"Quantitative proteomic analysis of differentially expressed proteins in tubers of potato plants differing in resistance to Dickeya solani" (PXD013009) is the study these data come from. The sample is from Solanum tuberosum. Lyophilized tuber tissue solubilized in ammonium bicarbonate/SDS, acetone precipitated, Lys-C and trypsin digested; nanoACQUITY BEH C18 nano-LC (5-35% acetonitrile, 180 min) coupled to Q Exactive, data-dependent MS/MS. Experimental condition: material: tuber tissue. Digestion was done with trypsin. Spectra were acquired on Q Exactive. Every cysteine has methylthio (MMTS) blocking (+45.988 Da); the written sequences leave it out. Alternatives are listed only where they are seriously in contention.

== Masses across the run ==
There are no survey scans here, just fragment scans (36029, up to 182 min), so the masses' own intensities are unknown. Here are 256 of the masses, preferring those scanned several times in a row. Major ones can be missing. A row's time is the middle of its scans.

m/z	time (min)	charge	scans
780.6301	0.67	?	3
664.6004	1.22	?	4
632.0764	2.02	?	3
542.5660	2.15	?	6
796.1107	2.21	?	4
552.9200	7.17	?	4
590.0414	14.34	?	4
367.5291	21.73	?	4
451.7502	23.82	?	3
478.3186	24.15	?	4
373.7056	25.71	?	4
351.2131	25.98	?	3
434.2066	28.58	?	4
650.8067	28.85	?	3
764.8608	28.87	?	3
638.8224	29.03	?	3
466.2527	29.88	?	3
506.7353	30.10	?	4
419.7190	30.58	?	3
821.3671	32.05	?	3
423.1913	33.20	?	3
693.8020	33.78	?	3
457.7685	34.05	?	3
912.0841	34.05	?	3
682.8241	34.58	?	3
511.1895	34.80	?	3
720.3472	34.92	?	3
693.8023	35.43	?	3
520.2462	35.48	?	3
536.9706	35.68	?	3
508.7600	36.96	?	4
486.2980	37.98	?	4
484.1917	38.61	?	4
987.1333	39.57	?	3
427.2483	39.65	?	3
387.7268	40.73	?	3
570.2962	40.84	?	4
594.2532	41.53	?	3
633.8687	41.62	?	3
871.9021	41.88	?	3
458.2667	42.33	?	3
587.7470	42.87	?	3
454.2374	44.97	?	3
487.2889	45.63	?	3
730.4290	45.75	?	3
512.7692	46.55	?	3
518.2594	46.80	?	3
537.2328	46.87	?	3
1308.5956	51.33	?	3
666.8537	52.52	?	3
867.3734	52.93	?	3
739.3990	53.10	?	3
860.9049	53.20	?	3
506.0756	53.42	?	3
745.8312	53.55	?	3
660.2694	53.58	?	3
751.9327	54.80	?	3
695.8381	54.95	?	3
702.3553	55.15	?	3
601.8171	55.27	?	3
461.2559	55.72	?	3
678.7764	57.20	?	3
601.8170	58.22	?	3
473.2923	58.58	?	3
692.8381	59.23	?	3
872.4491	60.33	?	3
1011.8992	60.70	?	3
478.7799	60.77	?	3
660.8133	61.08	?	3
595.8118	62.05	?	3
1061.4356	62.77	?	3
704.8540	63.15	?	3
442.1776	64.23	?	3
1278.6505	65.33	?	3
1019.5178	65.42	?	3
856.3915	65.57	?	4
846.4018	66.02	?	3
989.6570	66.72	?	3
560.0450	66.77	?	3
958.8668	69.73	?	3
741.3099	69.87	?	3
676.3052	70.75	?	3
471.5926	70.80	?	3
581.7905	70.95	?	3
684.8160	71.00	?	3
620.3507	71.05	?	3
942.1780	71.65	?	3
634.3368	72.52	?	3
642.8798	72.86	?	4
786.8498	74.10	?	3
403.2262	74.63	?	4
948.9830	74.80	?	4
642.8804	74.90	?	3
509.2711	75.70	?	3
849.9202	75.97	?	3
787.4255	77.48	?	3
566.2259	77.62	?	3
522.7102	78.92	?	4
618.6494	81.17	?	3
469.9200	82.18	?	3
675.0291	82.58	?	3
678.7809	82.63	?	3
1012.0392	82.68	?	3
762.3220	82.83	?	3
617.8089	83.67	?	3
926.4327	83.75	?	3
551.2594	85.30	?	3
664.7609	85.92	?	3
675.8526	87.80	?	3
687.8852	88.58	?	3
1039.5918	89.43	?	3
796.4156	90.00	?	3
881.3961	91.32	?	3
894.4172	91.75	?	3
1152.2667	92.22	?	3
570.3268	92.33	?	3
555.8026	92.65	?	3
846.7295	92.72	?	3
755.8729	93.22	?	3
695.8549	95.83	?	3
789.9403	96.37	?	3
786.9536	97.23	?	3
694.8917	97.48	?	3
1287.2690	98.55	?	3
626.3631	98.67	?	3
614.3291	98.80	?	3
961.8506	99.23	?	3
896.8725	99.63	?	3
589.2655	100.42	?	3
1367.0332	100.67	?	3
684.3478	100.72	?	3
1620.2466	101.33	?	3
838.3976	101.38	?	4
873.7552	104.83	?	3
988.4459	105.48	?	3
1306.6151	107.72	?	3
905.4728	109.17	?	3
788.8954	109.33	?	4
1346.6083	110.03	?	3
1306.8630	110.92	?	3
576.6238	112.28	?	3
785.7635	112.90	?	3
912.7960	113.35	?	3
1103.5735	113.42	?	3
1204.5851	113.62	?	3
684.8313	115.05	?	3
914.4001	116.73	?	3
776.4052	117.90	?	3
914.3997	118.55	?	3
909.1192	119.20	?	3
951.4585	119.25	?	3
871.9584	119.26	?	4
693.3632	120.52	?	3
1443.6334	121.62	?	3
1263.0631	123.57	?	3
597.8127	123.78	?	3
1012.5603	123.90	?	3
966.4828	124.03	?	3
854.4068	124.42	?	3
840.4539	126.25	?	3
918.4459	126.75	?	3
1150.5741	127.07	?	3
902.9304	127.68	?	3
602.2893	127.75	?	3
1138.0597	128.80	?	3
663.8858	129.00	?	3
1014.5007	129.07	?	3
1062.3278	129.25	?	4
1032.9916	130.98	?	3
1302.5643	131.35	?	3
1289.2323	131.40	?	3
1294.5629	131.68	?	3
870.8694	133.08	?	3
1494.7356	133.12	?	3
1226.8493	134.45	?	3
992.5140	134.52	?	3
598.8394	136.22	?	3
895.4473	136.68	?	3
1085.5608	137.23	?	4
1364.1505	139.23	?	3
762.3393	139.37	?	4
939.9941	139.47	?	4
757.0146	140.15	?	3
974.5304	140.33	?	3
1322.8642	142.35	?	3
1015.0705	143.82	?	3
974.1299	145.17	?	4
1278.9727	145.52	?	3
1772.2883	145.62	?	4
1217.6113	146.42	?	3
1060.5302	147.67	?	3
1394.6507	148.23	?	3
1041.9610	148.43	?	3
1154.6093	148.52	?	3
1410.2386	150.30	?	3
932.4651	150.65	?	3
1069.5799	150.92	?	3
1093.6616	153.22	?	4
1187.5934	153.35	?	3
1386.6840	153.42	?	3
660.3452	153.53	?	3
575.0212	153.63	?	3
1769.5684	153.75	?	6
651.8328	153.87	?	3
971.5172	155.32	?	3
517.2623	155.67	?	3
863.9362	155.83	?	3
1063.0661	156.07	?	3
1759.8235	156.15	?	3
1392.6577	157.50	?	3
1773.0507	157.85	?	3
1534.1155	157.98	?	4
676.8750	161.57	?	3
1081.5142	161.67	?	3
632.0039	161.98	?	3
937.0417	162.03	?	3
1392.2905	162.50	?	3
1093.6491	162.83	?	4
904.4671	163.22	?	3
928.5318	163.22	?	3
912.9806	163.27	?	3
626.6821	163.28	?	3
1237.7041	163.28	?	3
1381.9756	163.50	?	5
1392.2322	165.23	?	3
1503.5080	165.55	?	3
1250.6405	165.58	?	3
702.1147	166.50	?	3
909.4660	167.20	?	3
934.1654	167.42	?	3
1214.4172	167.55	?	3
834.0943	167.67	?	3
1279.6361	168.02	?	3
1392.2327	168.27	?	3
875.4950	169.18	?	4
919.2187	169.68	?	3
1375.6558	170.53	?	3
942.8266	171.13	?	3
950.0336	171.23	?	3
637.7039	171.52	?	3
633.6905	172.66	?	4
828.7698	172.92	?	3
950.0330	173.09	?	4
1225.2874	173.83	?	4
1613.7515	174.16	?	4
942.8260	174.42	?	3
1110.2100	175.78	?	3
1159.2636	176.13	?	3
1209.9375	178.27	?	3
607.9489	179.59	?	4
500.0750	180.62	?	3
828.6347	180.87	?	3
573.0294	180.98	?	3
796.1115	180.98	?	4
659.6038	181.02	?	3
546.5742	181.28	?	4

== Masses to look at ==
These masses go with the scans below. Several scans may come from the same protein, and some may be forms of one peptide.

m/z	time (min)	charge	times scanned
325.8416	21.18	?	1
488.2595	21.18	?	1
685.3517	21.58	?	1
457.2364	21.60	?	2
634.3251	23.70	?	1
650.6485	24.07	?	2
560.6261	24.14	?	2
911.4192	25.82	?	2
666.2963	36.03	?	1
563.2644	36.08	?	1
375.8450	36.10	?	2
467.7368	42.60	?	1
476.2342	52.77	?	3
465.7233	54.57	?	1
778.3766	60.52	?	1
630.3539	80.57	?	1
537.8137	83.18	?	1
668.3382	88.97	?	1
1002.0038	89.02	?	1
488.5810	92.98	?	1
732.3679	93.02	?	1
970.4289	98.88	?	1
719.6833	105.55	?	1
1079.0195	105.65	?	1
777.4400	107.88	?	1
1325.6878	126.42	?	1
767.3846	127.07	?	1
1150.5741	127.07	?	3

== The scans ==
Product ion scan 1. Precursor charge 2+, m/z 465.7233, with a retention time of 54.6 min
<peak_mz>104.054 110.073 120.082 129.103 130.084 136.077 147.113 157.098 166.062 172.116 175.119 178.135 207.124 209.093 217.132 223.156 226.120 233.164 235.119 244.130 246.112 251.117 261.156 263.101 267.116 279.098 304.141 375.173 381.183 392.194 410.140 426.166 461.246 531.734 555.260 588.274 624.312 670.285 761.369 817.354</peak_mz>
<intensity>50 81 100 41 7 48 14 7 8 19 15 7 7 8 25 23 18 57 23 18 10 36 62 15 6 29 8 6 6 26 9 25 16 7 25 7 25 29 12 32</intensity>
Assigned peaks: 147.113 [y1 +K] | 392.194 [y3 +MN] | 555.260 [y4 +Y] | 817.354 [y6 +FD] | 261.156 [b2 +IF] | 670.285 [b5 +DYM] | 129.103 [y1-H2O] | 130.084 [y1-NH3] | 244.130 [y2-NH3] | 375.173 [y3-NH3] | 233.164 [a2] | 263.101 [internal FD] | 279.098 [internal DY] | 410.140 [internal DYM] | 426.166 [internal FDY] | 104.054 [imm. M] | 120.082 [imm. F] | 136.077 [imm. Y]
Proposed peptide: IFDYMNK (0.99)

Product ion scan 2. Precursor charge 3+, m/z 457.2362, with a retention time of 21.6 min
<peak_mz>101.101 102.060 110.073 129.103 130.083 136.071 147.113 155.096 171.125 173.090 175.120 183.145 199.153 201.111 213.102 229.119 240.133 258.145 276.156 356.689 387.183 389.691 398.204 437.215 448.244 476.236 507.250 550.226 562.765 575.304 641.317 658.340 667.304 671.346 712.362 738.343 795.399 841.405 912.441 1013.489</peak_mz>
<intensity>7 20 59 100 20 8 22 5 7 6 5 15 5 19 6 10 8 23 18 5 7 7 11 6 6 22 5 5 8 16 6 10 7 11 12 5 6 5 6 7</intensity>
Assigned peaks: 147.113 [y1 +K] | 276.156 [y2 +E] | 476.236 [y4 +AE] | 575.304 [y5 +V] | 712.362 [y6 +H] | 356.689 [y6++] | 841.405 [y7 +E] | 912.441 [y8 +A] | 1013.489 [y9 +T] | 507.250 [y9++] | 658.340 [b6] | 795.399 [b7 +H] | 398.204 [b7++] | 129.103 [y1-H2O] | 258.145 [y2-H2O] | 387.183 [y3-H2O] | 562.765 [y10-H2O++] | 641.317 [b6-NH3] | 389.691 [b7-NH3++] | 173.090 [internal TA] | 229.119 [internal VE] | 437.215 [internal AEHV] | 110.073 [imm. H]
Proposed peptide: KVETAEHVAEEK (0.99)

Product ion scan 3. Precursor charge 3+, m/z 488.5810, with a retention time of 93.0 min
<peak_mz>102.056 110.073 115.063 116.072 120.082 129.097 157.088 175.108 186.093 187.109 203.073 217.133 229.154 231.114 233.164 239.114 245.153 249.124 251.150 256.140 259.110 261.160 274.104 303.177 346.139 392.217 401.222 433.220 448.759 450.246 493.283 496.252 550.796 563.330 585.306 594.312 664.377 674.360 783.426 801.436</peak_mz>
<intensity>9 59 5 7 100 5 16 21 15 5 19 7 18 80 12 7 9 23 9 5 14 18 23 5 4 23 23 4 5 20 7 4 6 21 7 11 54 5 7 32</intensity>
Assigned peaks: 303.177 [y2 +QR] | 450.246 [y3 +F] | 563.330 [y4 +I] | 664.377 [y5 +T] | 801.436 [y6 +H] | 401.222 [y6++] | 493.283 [y8++ +AL] | 550.796 [y9++ +D] | 594.312 [y10++ +S] | 433.220 [y3-NH3] | 783.426 [y6-H2O] | 392.217 [y6-H2O++] | 448.759 [y7-H2O++] | 585.306 [y10-H2O++] | 259.110 [b2-H2O] | 346.139 [b3-H2O] | 102.056 [a1] | 249.124 [a2] | 233.164 [internal IF-CO] | 239.114 [internal HT] | 251.150 [internal LH] | 261.160 [internal IF] | 274.104 [internal SDA] | 110.073 [imm. H] | 120.082 [imm. F]
Proposed peptide: EFSDALHTIFQR (0.99)

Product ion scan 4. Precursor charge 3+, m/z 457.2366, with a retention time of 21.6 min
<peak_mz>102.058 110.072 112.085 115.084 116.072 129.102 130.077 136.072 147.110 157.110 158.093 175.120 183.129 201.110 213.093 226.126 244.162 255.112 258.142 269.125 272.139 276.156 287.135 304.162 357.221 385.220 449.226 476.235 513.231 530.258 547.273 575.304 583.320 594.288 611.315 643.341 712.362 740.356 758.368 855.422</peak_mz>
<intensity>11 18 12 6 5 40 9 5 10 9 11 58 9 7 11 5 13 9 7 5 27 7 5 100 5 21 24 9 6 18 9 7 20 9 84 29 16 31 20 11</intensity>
The same precursor as scan 2 and at about the same time. The peaks in common include scan 2's y1, y2, y4, y5 and y6.
Assigned peaks: 147.110 [y1 +K] | 276.156 [y2 +E] | 476.235 [y4 +AE] | 575.304 [y5 +V] | 712.362 [y6 +H] | 129.102 [y1-H2O] | 258.142 [y2-H2O] | 110.072 [imm. H]
Proposed peptide: KVETAEHVAEEK (0.90)

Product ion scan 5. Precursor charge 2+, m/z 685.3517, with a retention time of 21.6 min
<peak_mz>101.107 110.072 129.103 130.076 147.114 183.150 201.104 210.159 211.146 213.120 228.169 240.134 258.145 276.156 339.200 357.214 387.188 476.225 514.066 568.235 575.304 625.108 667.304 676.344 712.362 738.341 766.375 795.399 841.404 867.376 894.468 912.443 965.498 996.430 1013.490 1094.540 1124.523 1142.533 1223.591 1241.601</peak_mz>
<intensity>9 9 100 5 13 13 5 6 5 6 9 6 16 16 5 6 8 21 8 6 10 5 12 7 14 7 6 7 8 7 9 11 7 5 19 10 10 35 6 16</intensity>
Same neutral mass as scan 4, in a different charge state and at about the same time. The peaks in common include scan 4's y1, y2, y5 and y6.
Assigned peaks: 147.114 [y1 +K] | 276.156 [y2 +E] | 575.304 [y5 +VAE] | 712.362 [y6 +H] | 841.404 [y7 +E] | 912.443 [y8 +A] | 1013.490 [y9 +T] | 1142.533 [y10 +E] | 1241.601 [y11 +V] | 228.169 [b2 +KV] | 357.214 [b3 +E] | 795.399 [b7] | 894.468 [b8 +V] | 965.498 [b9 +A] | 1094.540 [b10 +E] | 1223.591 [b11 +E] | 129.103 [y1-H2O] | 258.145 [y2-H2O] | 387.188 [y3-H2O] | 1124.523 [y10-H2O] | 210.159 [b2-H2O] | 211.146 [b2-NH3] | 339.200 [b3-H2O] | 101.107 [a1] | 676.344 [parent-H2O++] | 110.072 [imm. H]
Proposed peptide: KVETAEHVAEEK (0.99)

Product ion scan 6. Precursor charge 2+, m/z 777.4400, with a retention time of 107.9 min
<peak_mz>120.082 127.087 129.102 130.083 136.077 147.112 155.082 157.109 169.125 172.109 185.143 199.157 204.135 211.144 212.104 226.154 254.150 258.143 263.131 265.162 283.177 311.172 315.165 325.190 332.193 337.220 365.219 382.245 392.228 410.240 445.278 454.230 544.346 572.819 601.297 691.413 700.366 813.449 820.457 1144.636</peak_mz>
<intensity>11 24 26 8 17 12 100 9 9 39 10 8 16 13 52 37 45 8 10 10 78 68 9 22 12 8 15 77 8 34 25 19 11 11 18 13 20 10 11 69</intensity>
Assigned peaks: 147.112 [y1 +K] | 204.135 [y2 +G] | 332.193 [y3 +Q] | 445.278 [y4 +L] | 544.346 [y5 +V] | 691.413 [y6 +F] | 820.457 [y7 +E] | 1144.636 [y10 +PNI] | 572.819 [y10++] | 254.150 [b3 +VGP] | 311.172 [b4 +G] | 410.240 [b5 +V] | 315.165 [y3-NH3] | 392.228 [b5-H2O] | 129.102 [a2] | 226.154 [a3] | 283.177 [a4] | 382.245 [a5] | 127.087 [internal GP-CO] | 155.082 [internal GP] | 212.104 [internal PN] | 325.190 [internal PNI] | 454.230 [internal PNIE] | 601.297 [internal PNIEF] | 700.366 [internal PNIEFV] | 120.082 [imm. F]
Proposed peptide: VGPGVPNIEFVLQGK (0.99)

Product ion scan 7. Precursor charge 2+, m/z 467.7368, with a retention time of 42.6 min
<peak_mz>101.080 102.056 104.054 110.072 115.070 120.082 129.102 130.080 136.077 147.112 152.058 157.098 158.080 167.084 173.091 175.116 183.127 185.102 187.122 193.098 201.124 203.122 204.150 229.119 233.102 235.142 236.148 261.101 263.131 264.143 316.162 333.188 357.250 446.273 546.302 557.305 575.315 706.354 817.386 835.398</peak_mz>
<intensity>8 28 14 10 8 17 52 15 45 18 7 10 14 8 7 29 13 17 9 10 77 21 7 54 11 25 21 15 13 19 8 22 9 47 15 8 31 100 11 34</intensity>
Assigned peaks: 333.188 [y3 +GTR] | 446.273 [y4 +L] | 575.315 [y5 +E] | 706.354 [y6 +M] | 835.398 [y7 +E] | 229.119 [b2 +VE] | 316.162 [y3-NH3] | 557.305 [y5-H2O] | 817.386 [y7-H2O] | 201.124 [a2] | 102.056 [imm. E] | 104.054 [imm. M]
Proposed peptide: VEMELGTR (0.99)

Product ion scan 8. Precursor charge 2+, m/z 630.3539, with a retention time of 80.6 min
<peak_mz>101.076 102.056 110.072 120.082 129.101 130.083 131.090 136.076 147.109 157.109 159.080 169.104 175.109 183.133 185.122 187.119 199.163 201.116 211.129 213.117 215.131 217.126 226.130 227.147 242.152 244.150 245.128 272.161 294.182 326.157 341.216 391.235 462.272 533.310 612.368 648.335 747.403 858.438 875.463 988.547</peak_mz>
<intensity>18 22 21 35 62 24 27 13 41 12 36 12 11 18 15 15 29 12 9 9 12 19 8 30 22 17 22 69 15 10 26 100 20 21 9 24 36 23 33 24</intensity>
Assigned peaks: 294.182 [y2 +FK] | 391.235 [y3 +P] | 462.272 [y4 +A] | 533.310 [y5 +A] | 648.335 [y6 +D] | 747.403 [y7 +V] | 875.463 [y8 +Q] | 988.547 [y9 +I] | 272.161 [b3 +SAI] | 612.368 [b6 +IQV] | 129.101 [y1-H2O] | 858.438 [y8-NH3] | 242.152 [internal IQ] | 245.128 [internal PF] | 341.216 [internal IQV] | 120.082 [imm. F]
Proposed peptide: SAIIQVDAAPFK (0.99)

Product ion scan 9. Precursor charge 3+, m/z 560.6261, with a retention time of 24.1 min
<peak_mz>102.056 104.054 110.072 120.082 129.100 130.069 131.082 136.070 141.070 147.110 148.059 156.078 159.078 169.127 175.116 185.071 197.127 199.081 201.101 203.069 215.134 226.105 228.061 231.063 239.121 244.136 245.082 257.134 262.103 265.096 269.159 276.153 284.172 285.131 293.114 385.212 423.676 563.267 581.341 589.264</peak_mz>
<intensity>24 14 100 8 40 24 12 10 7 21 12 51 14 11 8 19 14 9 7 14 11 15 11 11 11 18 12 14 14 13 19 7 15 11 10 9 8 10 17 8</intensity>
Assigned peaks: 147.110 [y1 +K] | 284.172 [y2 +H] | 385.212 [y3 +T] | 581.341 [y5 +PV] | 285.131 [b2 +HF] | 129.100 [y1-H2O] | 257.134 [a2] | 110.072 [imm. H] | 120.082 [imm. F]
Proposed peptide: HFKGEHTYVPVTHK (0.90)

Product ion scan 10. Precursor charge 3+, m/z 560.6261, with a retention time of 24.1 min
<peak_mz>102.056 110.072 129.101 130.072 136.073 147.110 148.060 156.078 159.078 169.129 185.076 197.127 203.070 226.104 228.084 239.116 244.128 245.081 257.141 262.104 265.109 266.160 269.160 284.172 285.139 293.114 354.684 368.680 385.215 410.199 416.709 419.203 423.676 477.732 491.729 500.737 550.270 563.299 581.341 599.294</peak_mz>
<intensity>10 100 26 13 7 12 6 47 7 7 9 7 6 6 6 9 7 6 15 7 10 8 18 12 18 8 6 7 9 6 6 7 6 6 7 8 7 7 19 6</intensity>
The same precursor as scan 9 and at about the same time. The peaks in common include scan 9's b2, y1, y2, y3 and y5.
Assigned peaks: 147.110 [y1 +K] | 284.172 [y2 +H] | 385.215 [y3 +T] | 581.341 [y5 +PV] | 285.139 [b2 +HF] | 599.294 [b5 +KGE] | 368.680 [b6++ +H] | 419.203 [b7++ +T] | 500.737 [b8++ +Y] | 550.270 [b9++ +V] | 129.101 [y1-H2O] | 266.160 [y2-H2O] | 410.199 [b7-H2O++] | 491.729 [b8-H2O++] | 257.141 [a2] | 197.127 [internal VP] | 102.056 [imm. E] | 110.072 [imm. H]
Proposed peptide: HFKGEHTYVPVTHK (0.99)

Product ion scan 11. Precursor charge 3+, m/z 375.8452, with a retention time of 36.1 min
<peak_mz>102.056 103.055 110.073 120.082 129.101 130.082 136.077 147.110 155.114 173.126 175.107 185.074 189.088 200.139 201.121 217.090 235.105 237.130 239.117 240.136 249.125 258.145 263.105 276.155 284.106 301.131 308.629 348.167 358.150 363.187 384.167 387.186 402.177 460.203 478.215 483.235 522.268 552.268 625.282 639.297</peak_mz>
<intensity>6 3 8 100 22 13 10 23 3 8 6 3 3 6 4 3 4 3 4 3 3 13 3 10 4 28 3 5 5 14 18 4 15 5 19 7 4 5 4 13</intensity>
Assigned peaks: 147.110 [y1 +K] | 276.155 [y2 +E] | 363.187 [y3 +S] | 478.215 [y4 +D] | 625.282 [y5 +F] | 301.131 [b2 +YH] | 402.177 [b3 +T] | 129.101 [y1-H2O] | 258.145 [y2-H2O] | 460.203 [y4-H2O] | 384.167 [b3-H2O] | 483.235 [b4-H2O] | 102.056 [imm. E] | 110.073 [imm. H] | 120.082 [imm. F] | 136.077 [imm. Y]
Proposed peptide: YHTVFDSEK (0.99)

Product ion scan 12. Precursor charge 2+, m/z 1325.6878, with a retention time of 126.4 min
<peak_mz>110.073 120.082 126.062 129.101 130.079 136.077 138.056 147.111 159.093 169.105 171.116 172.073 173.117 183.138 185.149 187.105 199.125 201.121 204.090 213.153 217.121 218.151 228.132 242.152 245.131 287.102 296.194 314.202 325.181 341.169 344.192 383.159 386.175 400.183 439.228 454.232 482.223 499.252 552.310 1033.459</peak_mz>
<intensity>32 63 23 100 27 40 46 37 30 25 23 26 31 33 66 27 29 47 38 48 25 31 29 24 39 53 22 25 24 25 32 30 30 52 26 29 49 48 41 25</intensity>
Assigned peaks: 147.111 [y1 +K] | 1033.459 [y10] | 499.252 [b5] | 129.101 [y1-H2O] | 344.192 [y4-H2O] | 482.223 [b5-NH3]
Proposed peptide: VNGDLVPINNLLLEINEENGQGGTK (0.60)

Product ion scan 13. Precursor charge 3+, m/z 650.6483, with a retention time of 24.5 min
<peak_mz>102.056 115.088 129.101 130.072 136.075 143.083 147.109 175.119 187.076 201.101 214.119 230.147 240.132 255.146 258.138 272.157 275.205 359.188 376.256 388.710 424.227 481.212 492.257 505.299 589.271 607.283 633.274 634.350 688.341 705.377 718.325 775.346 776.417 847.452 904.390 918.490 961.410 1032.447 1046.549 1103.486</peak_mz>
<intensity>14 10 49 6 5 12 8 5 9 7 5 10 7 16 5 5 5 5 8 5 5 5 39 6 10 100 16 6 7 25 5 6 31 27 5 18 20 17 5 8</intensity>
Assigned peaks: 275.205 [y2 +KK] | 376.256 [y3 +T] | 505.299 [y4 +E] | 705.377 [y6 +AE] | 776.417 [y7 +A] | 388.710 [y7++] | 847.452 [y8 +A] | 424.227 [y8++] | 918.490 [y9 +A] | 1046.549 [y11 +GA] | 359.188 [b3 +KET] | 718.325 [b6 +TEE] | 775.346 [b7 +G] | 904.390 [b8 +E] | 961.410 [b9 +G] | 481.212 [b9++] | 1032.447 [b10 +A] | 1103.486 [b11 +A] | 129.101 [y1-H2O] | 240.132 [b2-H2O] | 230.147 [a2] | 115.088 [internal AA-CO] | 143.083 [internal AA] | 214.119 [internal AAA] | 102.056 [imm. E]
Proposed peptide: KETTEEGEGAAAAAEETKK (0.99)

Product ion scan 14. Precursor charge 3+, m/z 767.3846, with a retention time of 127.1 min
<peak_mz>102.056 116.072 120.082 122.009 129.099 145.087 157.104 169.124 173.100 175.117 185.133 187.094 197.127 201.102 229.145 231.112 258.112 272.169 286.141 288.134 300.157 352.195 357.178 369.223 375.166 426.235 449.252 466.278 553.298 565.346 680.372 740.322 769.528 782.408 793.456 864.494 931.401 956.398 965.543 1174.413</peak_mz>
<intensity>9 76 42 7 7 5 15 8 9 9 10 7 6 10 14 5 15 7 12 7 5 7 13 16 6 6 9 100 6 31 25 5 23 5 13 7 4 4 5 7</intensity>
Assigned peaks: 175.117 [y1 +R] | 272.169 [y2 +P] | 369.223 [y3 +P] | 466.278 [y4 +P] | 565.346 [y5 +V] | 680.372 [y6 +D] | 793.456 [y7 +L] | 864.494 [y8 +A] | 965.543 [y9 +T] | 286.141 [b3 +VGE] | 357.178 [b4 +A] | 553.298 [b6 +PV] | 782.408 [b8 +TQ] | 931.401 [b9 +C] | 352.195 [y3-NH3] | 449.252 [y4-NH3] | 197.127 [internal PV] | 300.157 [internal ALD] | 426.235 [internal PVTQ] | 102.056 [imm. E] | 120.082 [imm. F]
Proposed peptide: VGEAPVTQCISGFTALDVPPPR (0.99)

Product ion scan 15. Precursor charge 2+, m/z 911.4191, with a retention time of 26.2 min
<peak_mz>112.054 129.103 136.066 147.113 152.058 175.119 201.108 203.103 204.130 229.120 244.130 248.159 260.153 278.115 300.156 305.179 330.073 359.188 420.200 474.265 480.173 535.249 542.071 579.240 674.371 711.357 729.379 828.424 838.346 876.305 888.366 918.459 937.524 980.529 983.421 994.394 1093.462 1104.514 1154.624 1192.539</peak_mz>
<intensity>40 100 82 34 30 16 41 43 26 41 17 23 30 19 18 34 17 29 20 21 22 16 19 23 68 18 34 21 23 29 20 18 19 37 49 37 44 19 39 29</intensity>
Assigned peaks: 147.113 [y1 +K] | 305.179 [y3 +TG] | 994.394 [y9] | 1093.462 [y10 +V] | 1192.539 [y11 +V] | 229.120 [b2 +VE] | 300.156 [b3 +A] | 729.379 [b7] | 129.103 [y1-H2O] | 711.357 [b7-H2O]
Proposed peptide: VEASDKVVTNDEDDTGK (0.90)

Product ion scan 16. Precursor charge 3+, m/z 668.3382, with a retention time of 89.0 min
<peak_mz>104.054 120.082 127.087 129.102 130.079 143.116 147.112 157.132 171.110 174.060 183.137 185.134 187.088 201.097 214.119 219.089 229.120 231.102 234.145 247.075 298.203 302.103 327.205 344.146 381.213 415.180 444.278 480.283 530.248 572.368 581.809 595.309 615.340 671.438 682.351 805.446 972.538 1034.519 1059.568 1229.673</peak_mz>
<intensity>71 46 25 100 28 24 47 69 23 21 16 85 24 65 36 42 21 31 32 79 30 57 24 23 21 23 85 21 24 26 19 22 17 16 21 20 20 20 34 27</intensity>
Assigned peaks: 147.112 [y1 +K] | 234.145 [y2 +S] | 444.278 [y4 +PL] | 572.368 [y5 +K] | 671.438 [y6 +V] | 972.538 [y9 +GED] | 1059.568 [y10 +S] | 1229.673 [y12 +GL] | 615.340 [y12++] | 247.075 [b2 +MD] | 129.102 [y1-H2O] | 344.146 [internal DID] | 415.180 [internal IDDA] | 104.054 [imm. M]
Proposed peptide: MDIDDAIGLSGEDVKPLSK (0.99)

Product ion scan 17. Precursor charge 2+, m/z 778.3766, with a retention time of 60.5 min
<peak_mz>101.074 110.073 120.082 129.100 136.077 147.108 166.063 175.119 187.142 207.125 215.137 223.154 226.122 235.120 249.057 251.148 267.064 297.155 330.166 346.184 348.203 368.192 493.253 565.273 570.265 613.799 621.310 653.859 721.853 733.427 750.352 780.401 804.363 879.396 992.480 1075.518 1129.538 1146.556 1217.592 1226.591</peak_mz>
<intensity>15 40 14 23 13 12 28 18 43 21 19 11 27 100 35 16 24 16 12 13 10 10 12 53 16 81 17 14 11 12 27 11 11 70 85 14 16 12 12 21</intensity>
Assigned peaks: 175.119 [y1 +R] | 346.184 [y4 +GGG] | 493.253 [y5 +F] | 621.310 [y6 +Q] | 750.352 [y7 +E] | 879.396 [y8 +E] | 992.480 [y9 +L] | 1129.538 [y10 +H] | 565.273 [y10++] | 1226.591 [y11 +P] | 613.799 [y11++] | 215.137 [b2 +TL] | 330.166 [b3 +D] | 187.142 [a2] | 207.125 [internal PH-CO] | 235.120 [internal PH] | 348.203 [internal PHL] | 110.073 [imm. H] | 120.082 [imm. F]
Proposed peptide: TLDPHLEEQFGGGR (0.99)

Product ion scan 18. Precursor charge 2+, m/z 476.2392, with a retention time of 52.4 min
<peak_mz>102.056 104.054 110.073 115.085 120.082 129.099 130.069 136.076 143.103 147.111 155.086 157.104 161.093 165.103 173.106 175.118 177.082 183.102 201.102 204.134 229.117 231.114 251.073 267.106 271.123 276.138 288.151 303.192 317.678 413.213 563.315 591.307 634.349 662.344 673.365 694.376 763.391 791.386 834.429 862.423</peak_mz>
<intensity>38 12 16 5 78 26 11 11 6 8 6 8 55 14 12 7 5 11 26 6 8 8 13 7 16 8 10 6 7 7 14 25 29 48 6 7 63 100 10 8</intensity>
Assigned peaks: 161.093 [y2 +AA] | 288.151 [b2 +MR] | 591.307 [b5 +VGF] | 662.344 [b6 +A] | 791.386 [b7 +E] | 862.423 [b8 +A] | 271.123 [b2-NH3] | 563.315 [a5] | 634.349 [a6] | 763.391 [a7] | 834.429 [a8] | 102.056 [imm. E] | 104.054 [imm. M] | 120.082 [imm. F]
Proposed peptide: MRVGFAEAA (0.80)

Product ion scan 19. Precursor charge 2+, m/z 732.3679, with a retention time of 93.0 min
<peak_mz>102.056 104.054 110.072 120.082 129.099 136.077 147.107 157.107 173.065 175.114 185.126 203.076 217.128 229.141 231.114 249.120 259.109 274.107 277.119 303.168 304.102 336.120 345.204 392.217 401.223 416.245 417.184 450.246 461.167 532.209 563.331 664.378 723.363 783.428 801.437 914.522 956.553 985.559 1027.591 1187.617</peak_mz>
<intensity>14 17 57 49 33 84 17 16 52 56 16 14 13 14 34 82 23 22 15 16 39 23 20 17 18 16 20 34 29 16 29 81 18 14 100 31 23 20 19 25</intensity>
Same neutral mass as scan 3, at another charge and at about the same time. Shared peaks include scan 3's y3, y4, y5, y6 and y6++.
Assigned peaks: 450.246 [y3 +FQR] | 563.331 [y4 +I] | 664.378 [y5 +T] | 801.437 [y6 +H] | 401.223 [y6++] | 914.522 [y7 +L] | 985.559 [y8 +A] | 1187.617 [y10 +SD] | 277.119 [b2 +EF] | 157.107 [y1-H2O] | 783.428 [y6-H2O] | 392.217 [y6-H2O++] | 259.109 [b2-H2O] | 461.167 [b4-H2O] | 532.209 [b5-H2O] | 102.056 [a1] | 249.120 [a2] | 723.363 [parent-H2O++] | 110.072 [imm. H] | 120.082 [imm. F]
Proposed peptide: EFSDALHTIFQR (0.99)

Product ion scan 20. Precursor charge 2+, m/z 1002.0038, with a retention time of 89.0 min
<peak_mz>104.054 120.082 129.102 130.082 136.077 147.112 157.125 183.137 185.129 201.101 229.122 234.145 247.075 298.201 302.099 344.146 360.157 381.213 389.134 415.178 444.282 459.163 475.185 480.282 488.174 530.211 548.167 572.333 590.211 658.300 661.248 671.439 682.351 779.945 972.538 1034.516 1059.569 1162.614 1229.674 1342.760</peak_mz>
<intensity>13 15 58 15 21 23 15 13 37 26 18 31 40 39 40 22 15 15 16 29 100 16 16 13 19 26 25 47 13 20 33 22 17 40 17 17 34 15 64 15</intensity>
Same neutral mass as scan 16, at another charge and at about the same time. The peaks in common include that scan's b2, y1, y2, y4, y6, y9, y10 and y12.
Assigned peaks: 147.112 [y1 +K] | 234.145 [y2 +S] | 444.282 [y4 +PL] | 671.439 [y6 +VK] | 972.538 [y9 +GED] | 1059.569 [y10 +S] | 1229.674 [y12 +GL] | 1342.760 [y13 +I] | 247.075 [b2 +MD] | 360.157 [b3 +I] | 475.185 [b4 +D] | 590.211 [b5 +D] | 661.248 [b6 +A] | 129.102 [y1-H2O] | 185.129 [internal AI] | 302.099 [internal DDA] | 344.146 [internal DID] | 104.054 [imm. M]
Proposed peptide: MDIDDAIGLSGEDVKPLSK (0.99)

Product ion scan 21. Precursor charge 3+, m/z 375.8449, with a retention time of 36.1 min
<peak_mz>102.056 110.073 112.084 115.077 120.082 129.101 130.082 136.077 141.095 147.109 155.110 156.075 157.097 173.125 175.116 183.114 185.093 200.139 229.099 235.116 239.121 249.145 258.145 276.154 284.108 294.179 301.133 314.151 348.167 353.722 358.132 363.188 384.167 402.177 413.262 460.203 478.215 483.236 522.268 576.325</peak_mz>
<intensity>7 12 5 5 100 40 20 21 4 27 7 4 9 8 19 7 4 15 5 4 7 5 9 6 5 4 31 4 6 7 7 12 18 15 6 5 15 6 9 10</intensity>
Same precursor as scan 11 and at about the same time. The peaks in common include that scan's b2, b3, y2, y3 and y4.
Assigned peaks: 276.154 [y2 +EK] | 363.188 [y3 +S] | 478.215 [y4 +D] | 301.133 [b2 +YH] | 402.177 [b3 +T] | 129.101 [y1-H2O] | 258.145 [y2-H2O] | 460.203 [y4-H2O] | 384.167 [b3-H2O] | 483.236 [b4-H2O] | 102.056 [imm. E] | 110.073 [imm. H] | 120.082 [imm. F] | 136.077 [imm. Y]
Proposed peptide: YHTVFDSEK (0.99)

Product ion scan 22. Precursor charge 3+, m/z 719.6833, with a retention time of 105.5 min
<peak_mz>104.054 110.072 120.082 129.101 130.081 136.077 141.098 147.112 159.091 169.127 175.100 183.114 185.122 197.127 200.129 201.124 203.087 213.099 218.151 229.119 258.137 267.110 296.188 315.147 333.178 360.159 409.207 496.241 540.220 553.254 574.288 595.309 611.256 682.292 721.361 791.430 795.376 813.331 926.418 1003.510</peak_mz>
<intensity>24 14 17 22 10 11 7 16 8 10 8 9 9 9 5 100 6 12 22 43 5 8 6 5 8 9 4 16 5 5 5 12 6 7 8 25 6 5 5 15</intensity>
Assigned peaks: 147.112 [y1 +K] | 218.151 [y2 +A] | 333.178 [y3 +D] | 496.241 [y4 +Y] | 595.309 [y5 +V] | 791.430 [y7 +PV] | 1003.510 [y9 +PD] | 229.119 [b2 +DL] | 360.159 [b3 +M] | 129.101 [y1-H2O] | 201.124 [a2] | 197.127 [internal PV] | 267.110 [internal HE] | 409.207 [internal PDPV] | 540.220 [internal SWHE] | 574.288 [internal PVVYD] | 104.054 [imm. M] | 110.072 [imm. H] | 136.077 [imm. Y] | 159.091 [imm. W]
Proposed peptide: DLMAASWHELPDPVVYDAK (0.99)

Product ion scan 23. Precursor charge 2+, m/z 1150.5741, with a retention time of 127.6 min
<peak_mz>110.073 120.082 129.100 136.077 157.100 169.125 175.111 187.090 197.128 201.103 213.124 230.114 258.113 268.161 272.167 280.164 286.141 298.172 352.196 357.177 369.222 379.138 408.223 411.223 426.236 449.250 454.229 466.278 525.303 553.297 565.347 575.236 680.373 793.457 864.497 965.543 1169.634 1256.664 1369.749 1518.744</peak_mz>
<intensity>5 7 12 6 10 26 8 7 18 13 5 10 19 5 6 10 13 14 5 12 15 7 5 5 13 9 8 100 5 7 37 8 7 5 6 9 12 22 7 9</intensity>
The same neutral mass as scan 14, at another charge. Shared peaks include that scan's b6, y3, y4, y5, y6, y7, y8 and y9.
Assigned peaks: 369.222 [y3 +PPR] | 466.278 [y4 +P] | 565.347 [y5 +V] | 680.373 [y6 +D] | 793.457 [y7 +L] | 864.497 [y8 +A] | 965.543 [y9 +T] | 1169.634 [y11 +GF] | 1256.664 [y12 +S] | 1369.749 [y13 +I] | 1518.744 [y14 +C] | 157.100 [b2 +VG] | 286.141 [b3 +E] | 357.177 [b4 +A] | 454.229 [b5 +P] | 553.297 [b6 +V] | 352.196 [y3-NH3] | 449.250 [y4-NH3] | 426.236 [a5] | 525.303 [a6] | 197.128 [internal PV] | 230.114 [internal TQ] | 575.236 [internal PVTQC] | 120.082 [imm. F]
Proposed peptide: VGEAPVTQCISGFTALDVPPPR (0.99)

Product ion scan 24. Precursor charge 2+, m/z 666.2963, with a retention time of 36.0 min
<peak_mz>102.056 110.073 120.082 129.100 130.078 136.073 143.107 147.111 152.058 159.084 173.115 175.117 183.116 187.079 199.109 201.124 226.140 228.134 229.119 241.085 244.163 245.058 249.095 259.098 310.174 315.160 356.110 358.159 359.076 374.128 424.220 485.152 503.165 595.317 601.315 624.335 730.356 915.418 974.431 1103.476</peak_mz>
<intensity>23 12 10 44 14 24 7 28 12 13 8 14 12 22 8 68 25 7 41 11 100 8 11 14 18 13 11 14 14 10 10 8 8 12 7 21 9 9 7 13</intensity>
Assigned peaks: 147.111 [y1 +K] | 244.163 [y2 +P] | 601.315 [y5 +ELD] | 730.356 [y6 +E] | 974.431 [y8 +DE] | 1103.476 [y9 +E] | 229.119 [b2 +VE] | 358.159 [b3 +E] | 129.100 [y1-H2O] | 201.124 [a2]
Proposed peptide: VEEDEEELDPK (0.99)

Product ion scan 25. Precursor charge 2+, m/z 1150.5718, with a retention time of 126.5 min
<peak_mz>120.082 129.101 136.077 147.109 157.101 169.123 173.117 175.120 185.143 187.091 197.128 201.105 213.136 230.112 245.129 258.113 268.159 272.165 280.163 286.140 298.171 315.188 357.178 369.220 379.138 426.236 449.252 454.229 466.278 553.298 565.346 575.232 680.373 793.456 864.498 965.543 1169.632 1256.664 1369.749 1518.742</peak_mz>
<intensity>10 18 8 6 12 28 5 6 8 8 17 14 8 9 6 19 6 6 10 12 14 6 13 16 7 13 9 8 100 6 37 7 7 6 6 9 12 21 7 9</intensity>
The same neutral mass as scan 14, at another charge. The peaks in common include that scan's b6, y1, y4, y5, y6, y7, y8 and y9.
Assigned peaks: 175.120 [y1 +R] | 466.278 [y4 +PPP] | 565.346 [y5 +V] | 680.373 [y6 +D] | 793.456 [y7 +L] | 864.498 [y8 +A] | 965.543 [y9 +T] | 1169.632 [y11 +GF] | 1256.664 [y12 +S] | 1369.749 [y13 +I] | 1518.742 [y14 +C] | 286.140 [b3 +VGE] | 357.178 [b4 +A] | 454.229 [b5 +P] | 553.298 [b6 +V] | 449.252 [y4-NH3] | 129.101 [a2] | 426.236 [a5] | 197.128 [internal PV] | 230.112 [internal TQ] | 575.232 [internal PVTQC] | 120.082 [imm. F]
Proposed peptide: VGEAPVTQCISGFTALDVPPPR (0.99)

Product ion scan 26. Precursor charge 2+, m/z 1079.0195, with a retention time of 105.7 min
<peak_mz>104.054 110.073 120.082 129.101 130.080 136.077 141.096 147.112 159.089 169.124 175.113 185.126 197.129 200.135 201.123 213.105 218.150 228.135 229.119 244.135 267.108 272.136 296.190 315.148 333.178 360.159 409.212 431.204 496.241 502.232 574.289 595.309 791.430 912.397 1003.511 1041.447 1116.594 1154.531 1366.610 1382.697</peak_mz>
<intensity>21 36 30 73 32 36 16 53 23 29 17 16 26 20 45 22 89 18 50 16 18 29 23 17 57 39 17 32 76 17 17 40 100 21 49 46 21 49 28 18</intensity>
Same neutral mass as scan 22, in a different charge state and at about the same time. The peaks in common include scan 22's b3, y1, y2, y3, y4, y5, y7 and y9.
Assigned peaks: 147.112 [y1 +K] | 218.150 [y2 +A] | 333.178 [y3 +D] | 496.241 [y4 +Y] | 595.309 [y5 +V] | 791.430 [y7 +PV] | 1003.511 [y9 +PD] | 1116.594 [y10 +L] | 1382.697 [y12 +HE] | 229.119 [b2 +DL] | 360.159 [b3 +M] | 502.232 [b5 +AA] | 912.397 [b8 +SWH] | 1041.447 [b9 +E] | 1154.531 [b10 +L] | 1366.610 [b12 +PD] | 129.101 [y1-H2O] | 201.123 [a2] | 197.129 [internal PV] | 267.108 [internal HE] | 574.289 [internal PVVYD] | 104.054 [imm. M] | 110.073 [imm. H] | 136.077 [imm. Y]
Proposed peptide: DLMAASWHELPDPVVYDAK (0.99)

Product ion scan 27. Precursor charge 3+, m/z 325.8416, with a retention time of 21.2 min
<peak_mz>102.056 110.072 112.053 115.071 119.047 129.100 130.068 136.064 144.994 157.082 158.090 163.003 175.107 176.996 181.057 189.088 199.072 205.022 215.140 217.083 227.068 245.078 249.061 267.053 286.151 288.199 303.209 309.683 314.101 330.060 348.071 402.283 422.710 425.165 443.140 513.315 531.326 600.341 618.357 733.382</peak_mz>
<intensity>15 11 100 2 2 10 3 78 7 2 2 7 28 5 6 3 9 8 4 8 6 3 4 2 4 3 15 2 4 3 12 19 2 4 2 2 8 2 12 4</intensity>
Assigned peaks: 402.283 [y3 +VKR] | 531.326 [y4 +E] | 618.357 [y5 +S] | 309.683 [y5++] | 733.382 [y6 +D] | 158.090 [y1-NH3] | 513.315 [y4-H2O] | 600.341 [y5-H2O] | 422.710 [y7-H2O++] | 215.140 [a2] | 102.056 [imm. E]
Proposed peptide: IEDSEVKR (0.99)

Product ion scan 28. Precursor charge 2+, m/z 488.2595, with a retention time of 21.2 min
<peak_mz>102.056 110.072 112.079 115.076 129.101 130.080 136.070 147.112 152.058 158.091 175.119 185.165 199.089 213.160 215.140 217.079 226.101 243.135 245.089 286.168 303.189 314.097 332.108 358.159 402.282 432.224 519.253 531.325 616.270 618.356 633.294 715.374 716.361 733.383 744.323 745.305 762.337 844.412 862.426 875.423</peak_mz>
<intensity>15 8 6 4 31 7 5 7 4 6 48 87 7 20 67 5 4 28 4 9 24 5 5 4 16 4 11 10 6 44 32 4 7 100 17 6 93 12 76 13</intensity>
Same neutral mass as scan 27, at another charge and at about the same time. Shared peaks include scan 27's y3, y4, y5 and y6.
Assigned peaks: 175.119 [y1 +R] | 402.282 [y3 +VK] | 531.325 [y4 +E] | 618.356 [y5 +S] | 733.383 [y6 +D] | 862.426 [y7 +E] | 243.135 [b2 +IE] | 358.159 [b3 +D] | 158.091 [y1-NH3] | 715.374 [y6-H2O] | 716.361 [y6-NH3] | 844.412 [y7-H2O] | 215.140 [a2] | 314.097 [internal EDS-H2O] | 332.108 [internal EDS] | 102.056 [imm. E]
Proposed peptide: IEDSEVKR (0.99)

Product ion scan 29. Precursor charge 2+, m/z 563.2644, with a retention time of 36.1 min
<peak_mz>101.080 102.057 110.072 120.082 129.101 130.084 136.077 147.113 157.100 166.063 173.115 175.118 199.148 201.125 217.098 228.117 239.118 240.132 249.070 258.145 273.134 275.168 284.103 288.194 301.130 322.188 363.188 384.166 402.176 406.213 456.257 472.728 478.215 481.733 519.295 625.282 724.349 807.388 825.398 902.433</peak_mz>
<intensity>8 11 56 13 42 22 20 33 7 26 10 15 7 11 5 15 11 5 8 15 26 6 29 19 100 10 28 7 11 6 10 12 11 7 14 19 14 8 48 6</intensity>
The same neutral mass as scan 11, at another charge and at about the same time. Recurring here: scan 11's b2, b3, y1, y3, y4 and y5.
Assigned peaks: 147.113 [y1 +K] | 363.188 [y3 +SE] | 478.215 [y4 +D] | 625.282 [y5 +F] | 724.349 [y6 +V] | 825.398 [y7 +T] | 481.733 [y8++ +H] | 301.130 [b2 +YH] | 402.176 [b3 +T] | 129.101 [y1-H2O] | 130.084 [y1-NH3] | 258.145 [y2-H2O] | 807.388 [y7-H2O] | 472.728 [y8-H2O++] | 384.166 [b3-H2O] | 273.134 [a2] | 201.125 [internal TV] | 110.072 [imm. H] | 120.082 [imm. F] | 136.077 [imm. Y]
Proposed peptide: YHTVFDSEK (0.99)

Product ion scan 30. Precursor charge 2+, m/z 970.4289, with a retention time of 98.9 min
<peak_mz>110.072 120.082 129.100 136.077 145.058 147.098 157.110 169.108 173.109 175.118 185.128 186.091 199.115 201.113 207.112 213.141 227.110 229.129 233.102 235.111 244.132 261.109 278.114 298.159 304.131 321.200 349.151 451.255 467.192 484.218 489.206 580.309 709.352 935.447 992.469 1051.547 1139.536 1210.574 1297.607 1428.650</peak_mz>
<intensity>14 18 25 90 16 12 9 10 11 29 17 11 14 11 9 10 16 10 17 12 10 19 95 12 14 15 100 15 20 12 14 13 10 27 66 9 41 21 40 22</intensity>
Assigned peaks: 175.118 [y1 +R] | 580.309 [y4 +EYL] | 709.352 [y5 +E] | 935.447 [y7 +PE] | 992.469 [y8 +G] | 1139.536 [y9 +F] | 1210.574 [y10 +A] | 1297.607 [y11 +S] | 1428.650 [y12 +M] | 278.114 [b2 +YN] | 349.151 [b3 +A] | 157.110 [y1-H2O] | 120.082 [imm. F] | 136.077 [imm. Y]
Proposed peptide: YNAYMSAFGPEEEYLR (0.99)

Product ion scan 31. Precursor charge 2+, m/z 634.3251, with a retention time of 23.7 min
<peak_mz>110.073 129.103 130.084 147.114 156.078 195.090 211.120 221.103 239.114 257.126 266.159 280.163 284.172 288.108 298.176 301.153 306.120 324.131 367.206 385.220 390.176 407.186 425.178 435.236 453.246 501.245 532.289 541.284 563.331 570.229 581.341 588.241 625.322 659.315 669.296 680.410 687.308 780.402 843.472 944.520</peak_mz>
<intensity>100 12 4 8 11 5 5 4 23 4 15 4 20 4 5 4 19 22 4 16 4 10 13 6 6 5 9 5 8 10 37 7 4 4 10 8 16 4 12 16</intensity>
Relative to scan 9, this peptide measures about 412.22 Da lighter. The peaks in common include scan 9's y1, y2, y3 and y5.
Assigned peaks: 147.114 [y1 +K] | 284.172 [y2 +H] | 385.220 [y3 +T] | 581.341 [y5 +PV] | 680.410 [y6 +V] | 843.472 [y7 +Y] | 944.520 [y8 +T] | 324.131 [b3 +GEH] | 425.178 [b4 +T] | 588.241 [b5 +Y] | 687.308 [b6 +V] | 129.103 [y1-H2O] | 130.084 [y1-NH3] | 266.159 [y2-H2O] | 367.206 [y3-H2O] | 563.331 [y5-H2O] | 532.289 [y9-H2O++] | 306.120 [b3-H2O] | 570.229 [b5-H2O] | 669.296 [b6-H2O] | 659.315 [a6] | 625.322 [parent-H2O++] | 211.120 [internal HT-CO] | 221.103 [internal HT-H2O] | 239.114 [internal HT] | 298.176 [internal PVT] | 435.236 [internal PVTH] | 501.245 [internal HTYV] | 110.073 [imm. H]
Proposed peptide: GEHTYVPVTHK (0.99)

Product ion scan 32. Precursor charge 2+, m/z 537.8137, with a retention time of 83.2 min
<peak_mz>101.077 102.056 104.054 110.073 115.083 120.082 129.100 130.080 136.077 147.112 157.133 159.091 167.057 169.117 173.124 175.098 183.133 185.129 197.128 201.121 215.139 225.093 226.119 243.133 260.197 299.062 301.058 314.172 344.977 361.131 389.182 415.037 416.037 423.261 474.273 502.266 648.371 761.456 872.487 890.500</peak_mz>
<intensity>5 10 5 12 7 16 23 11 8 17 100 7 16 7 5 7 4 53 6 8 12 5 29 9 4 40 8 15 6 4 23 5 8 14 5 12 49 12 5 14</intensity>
Assigned peaks: 147.112 [y1 +K] | 260.197 [y2 +L] | 423.261 [y3 +Y] | 648.371 [y5 +PQ] | 761.456 [y6 +L] | 890.500 [y7 +E] | 185.129 [b2 +AL] | 314.172 [b3 +E] | 872.487 [y7-H2O] | 157.133 [a2] | 215.139 [internal LE-CO] | 226.119 [internal PQ] | 243.133 [internal LE] | 389.182 [internal PQY] | 502.266 [internal LPQY] | 102.056 [imm. E] | 136.077 [imm. Y]
Proposed peptide: ALELPQYLK (0.99)

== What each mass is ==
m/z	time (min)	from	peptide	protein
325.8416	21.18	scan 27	IEDSEVKR	Succinate dehydrogenase subunit 5, mitochondrial (A0ABQ7V805)
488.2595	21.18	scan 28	IEDSEVKR	Succinate dehydrogenase subunit 5, mitochondrial (A0ABQ7V805)
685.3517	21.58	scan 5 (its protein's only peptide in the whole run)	KVETAEHVAEEK	Remorin N-terminal domain-containing protein (A0ABQ7UIE9) (rests on one peptide)
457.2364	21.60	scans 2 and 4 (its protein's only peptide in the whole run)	KVETAEHVAEEK	Remorin N-terminal domain-containing protein (A0ABQ7UIE9) (rests on one peptide)
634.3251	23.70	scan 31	GEHTYVPVTHK	Aspartic proteinase (A0ABQ7UD25)
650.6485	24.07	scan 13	KETTEEGEGAAAAAEETKK	40S ribosomal protein S8 (Q3HRZ6)
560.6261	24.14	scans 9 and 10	HFKGEHTYVPVTHK	Aspartic proteinase (A0ABQ7UD25)
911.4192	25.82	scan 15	VEASDKVVTNDEDDTGK	Alpha-1,4 glucan phosphorylase L-1 isozyme, chloroplastic/amyloplastic (P04045)
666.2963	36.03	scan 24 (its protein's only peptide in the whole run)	VEEDEEELDPK	CYTH domain-containing protein (A0ABQ7U732) (rests on one peptide)
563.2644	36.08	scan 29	YHTVFDSEK	Aspartic proteinase (A0ABQ7UD25)
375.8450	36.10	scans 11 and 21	YHTVFDSEK	Aspartic proteinase (A0ABQ7UD25)
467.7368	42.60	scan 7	VEMELGTR	Succinate dehydrogenase subunit 5, mitochondrial (A0ABQ7V805)
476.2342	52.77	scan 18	MRVGFAEAA (uncertain)	Aspartic proteinase (A0ABQ7UD25), if the peptide is right
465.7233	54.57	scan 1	IFDYMNK	Aspartic proteinase (A0ABQ7UD25)
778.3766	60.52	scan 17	TLDPHLEEQFGGGR	40S ribosomal protein S8 (Q3HRZ6)
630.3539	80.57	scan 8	SAIIQVDAAPFK	40S ribosomal protein S8 (Q3HRZ6)
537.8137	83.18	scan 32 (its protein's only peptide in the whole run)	ALELPQYLK	riboflavin kinase (A0ABQ7VQB9) (rests on one peptide)
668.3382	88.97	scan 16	MDIDDAIGLSGEDVKPLSK	Succinate dehydrogenase subunit 5, mitochondrial (A0ABQ7V805)
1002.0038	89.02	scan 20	MDIDDAIGLSGEDVKPLSK	Succinate dehydrogenase subunit 5, mitochondrial (A0ABQ7V805)
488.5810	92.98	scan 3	EFSDALHTIFQR	Succinate dehydrogenase subunit 5, mitochondrial (A0ABQ7V805)
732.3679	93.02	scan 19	EFSDALHTIFQR	Succinate dehydrogenase subunit 5, mitochondrial (A0ABQ7V805)
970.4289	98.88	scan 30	YNAYMSAFGPEEEYLR	Succinate dehydrogenase subunit 5, mitochondrial (A0ABQ7V805)
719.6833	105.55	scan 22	DLMAASWHELPDPVVYDAK	Succinate dehydrogenase subunit 5, mitochondrial (A0ABQ7V805)
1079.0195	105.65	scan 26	DLMAASWHELPDPVVYDAK	Succinate dehydrogenase subunit 5, mitochondrial (A0ABQ7V805)
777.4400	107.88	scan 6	VGPGVPNIEFVLQGK	Peptidase A1 domain-containing protein (A0ABQ7WMX8)
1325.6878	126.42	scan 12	VNGDLVPINNLLLEINEENGQGGTK (uncertain)	Peptidase A1 domain-containing protein (A0ABQ7WMX8), if the peptide is right
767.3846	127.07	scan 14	VGEAPVTQCISGFTALDVPPPR	Aspartic proteinase (A0ABQ7UD25)
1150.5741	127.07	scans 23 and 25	VGEAPVTQCISGFTALDVPPPR	Aspartic proteinase (A0ABQ7UD25)

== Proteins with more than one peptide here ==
- Scans 1, 9, 10, 11, 14, 21, 23, 25, 29 and 31: 5 peptides of Aspartic proteinase (KY290_032794, A0ABQ7UD25). These scans cover residues 248-261, 405-411, 456-477 and 491-499 of its 508 residues. Scan 18 may belong here too.
- Scans 3, 7, 16, 19, 20, 22, 26, 27, 28 and 30: 6 peptides of Succinate dehydrogenase subunit 5, mitochondrial (KY290_022653, A0ABQ7V805). These scans cover residues 82-89, 93-111, 149-195 and 198-205 of its 240 residues.
- Scans 8, 13 and 17: 3 peptides of 40S ribosomal protein S8 (Q3HRZ6). These scans cover residues 100-111, 132-150 and 166-179 of its 224 residues.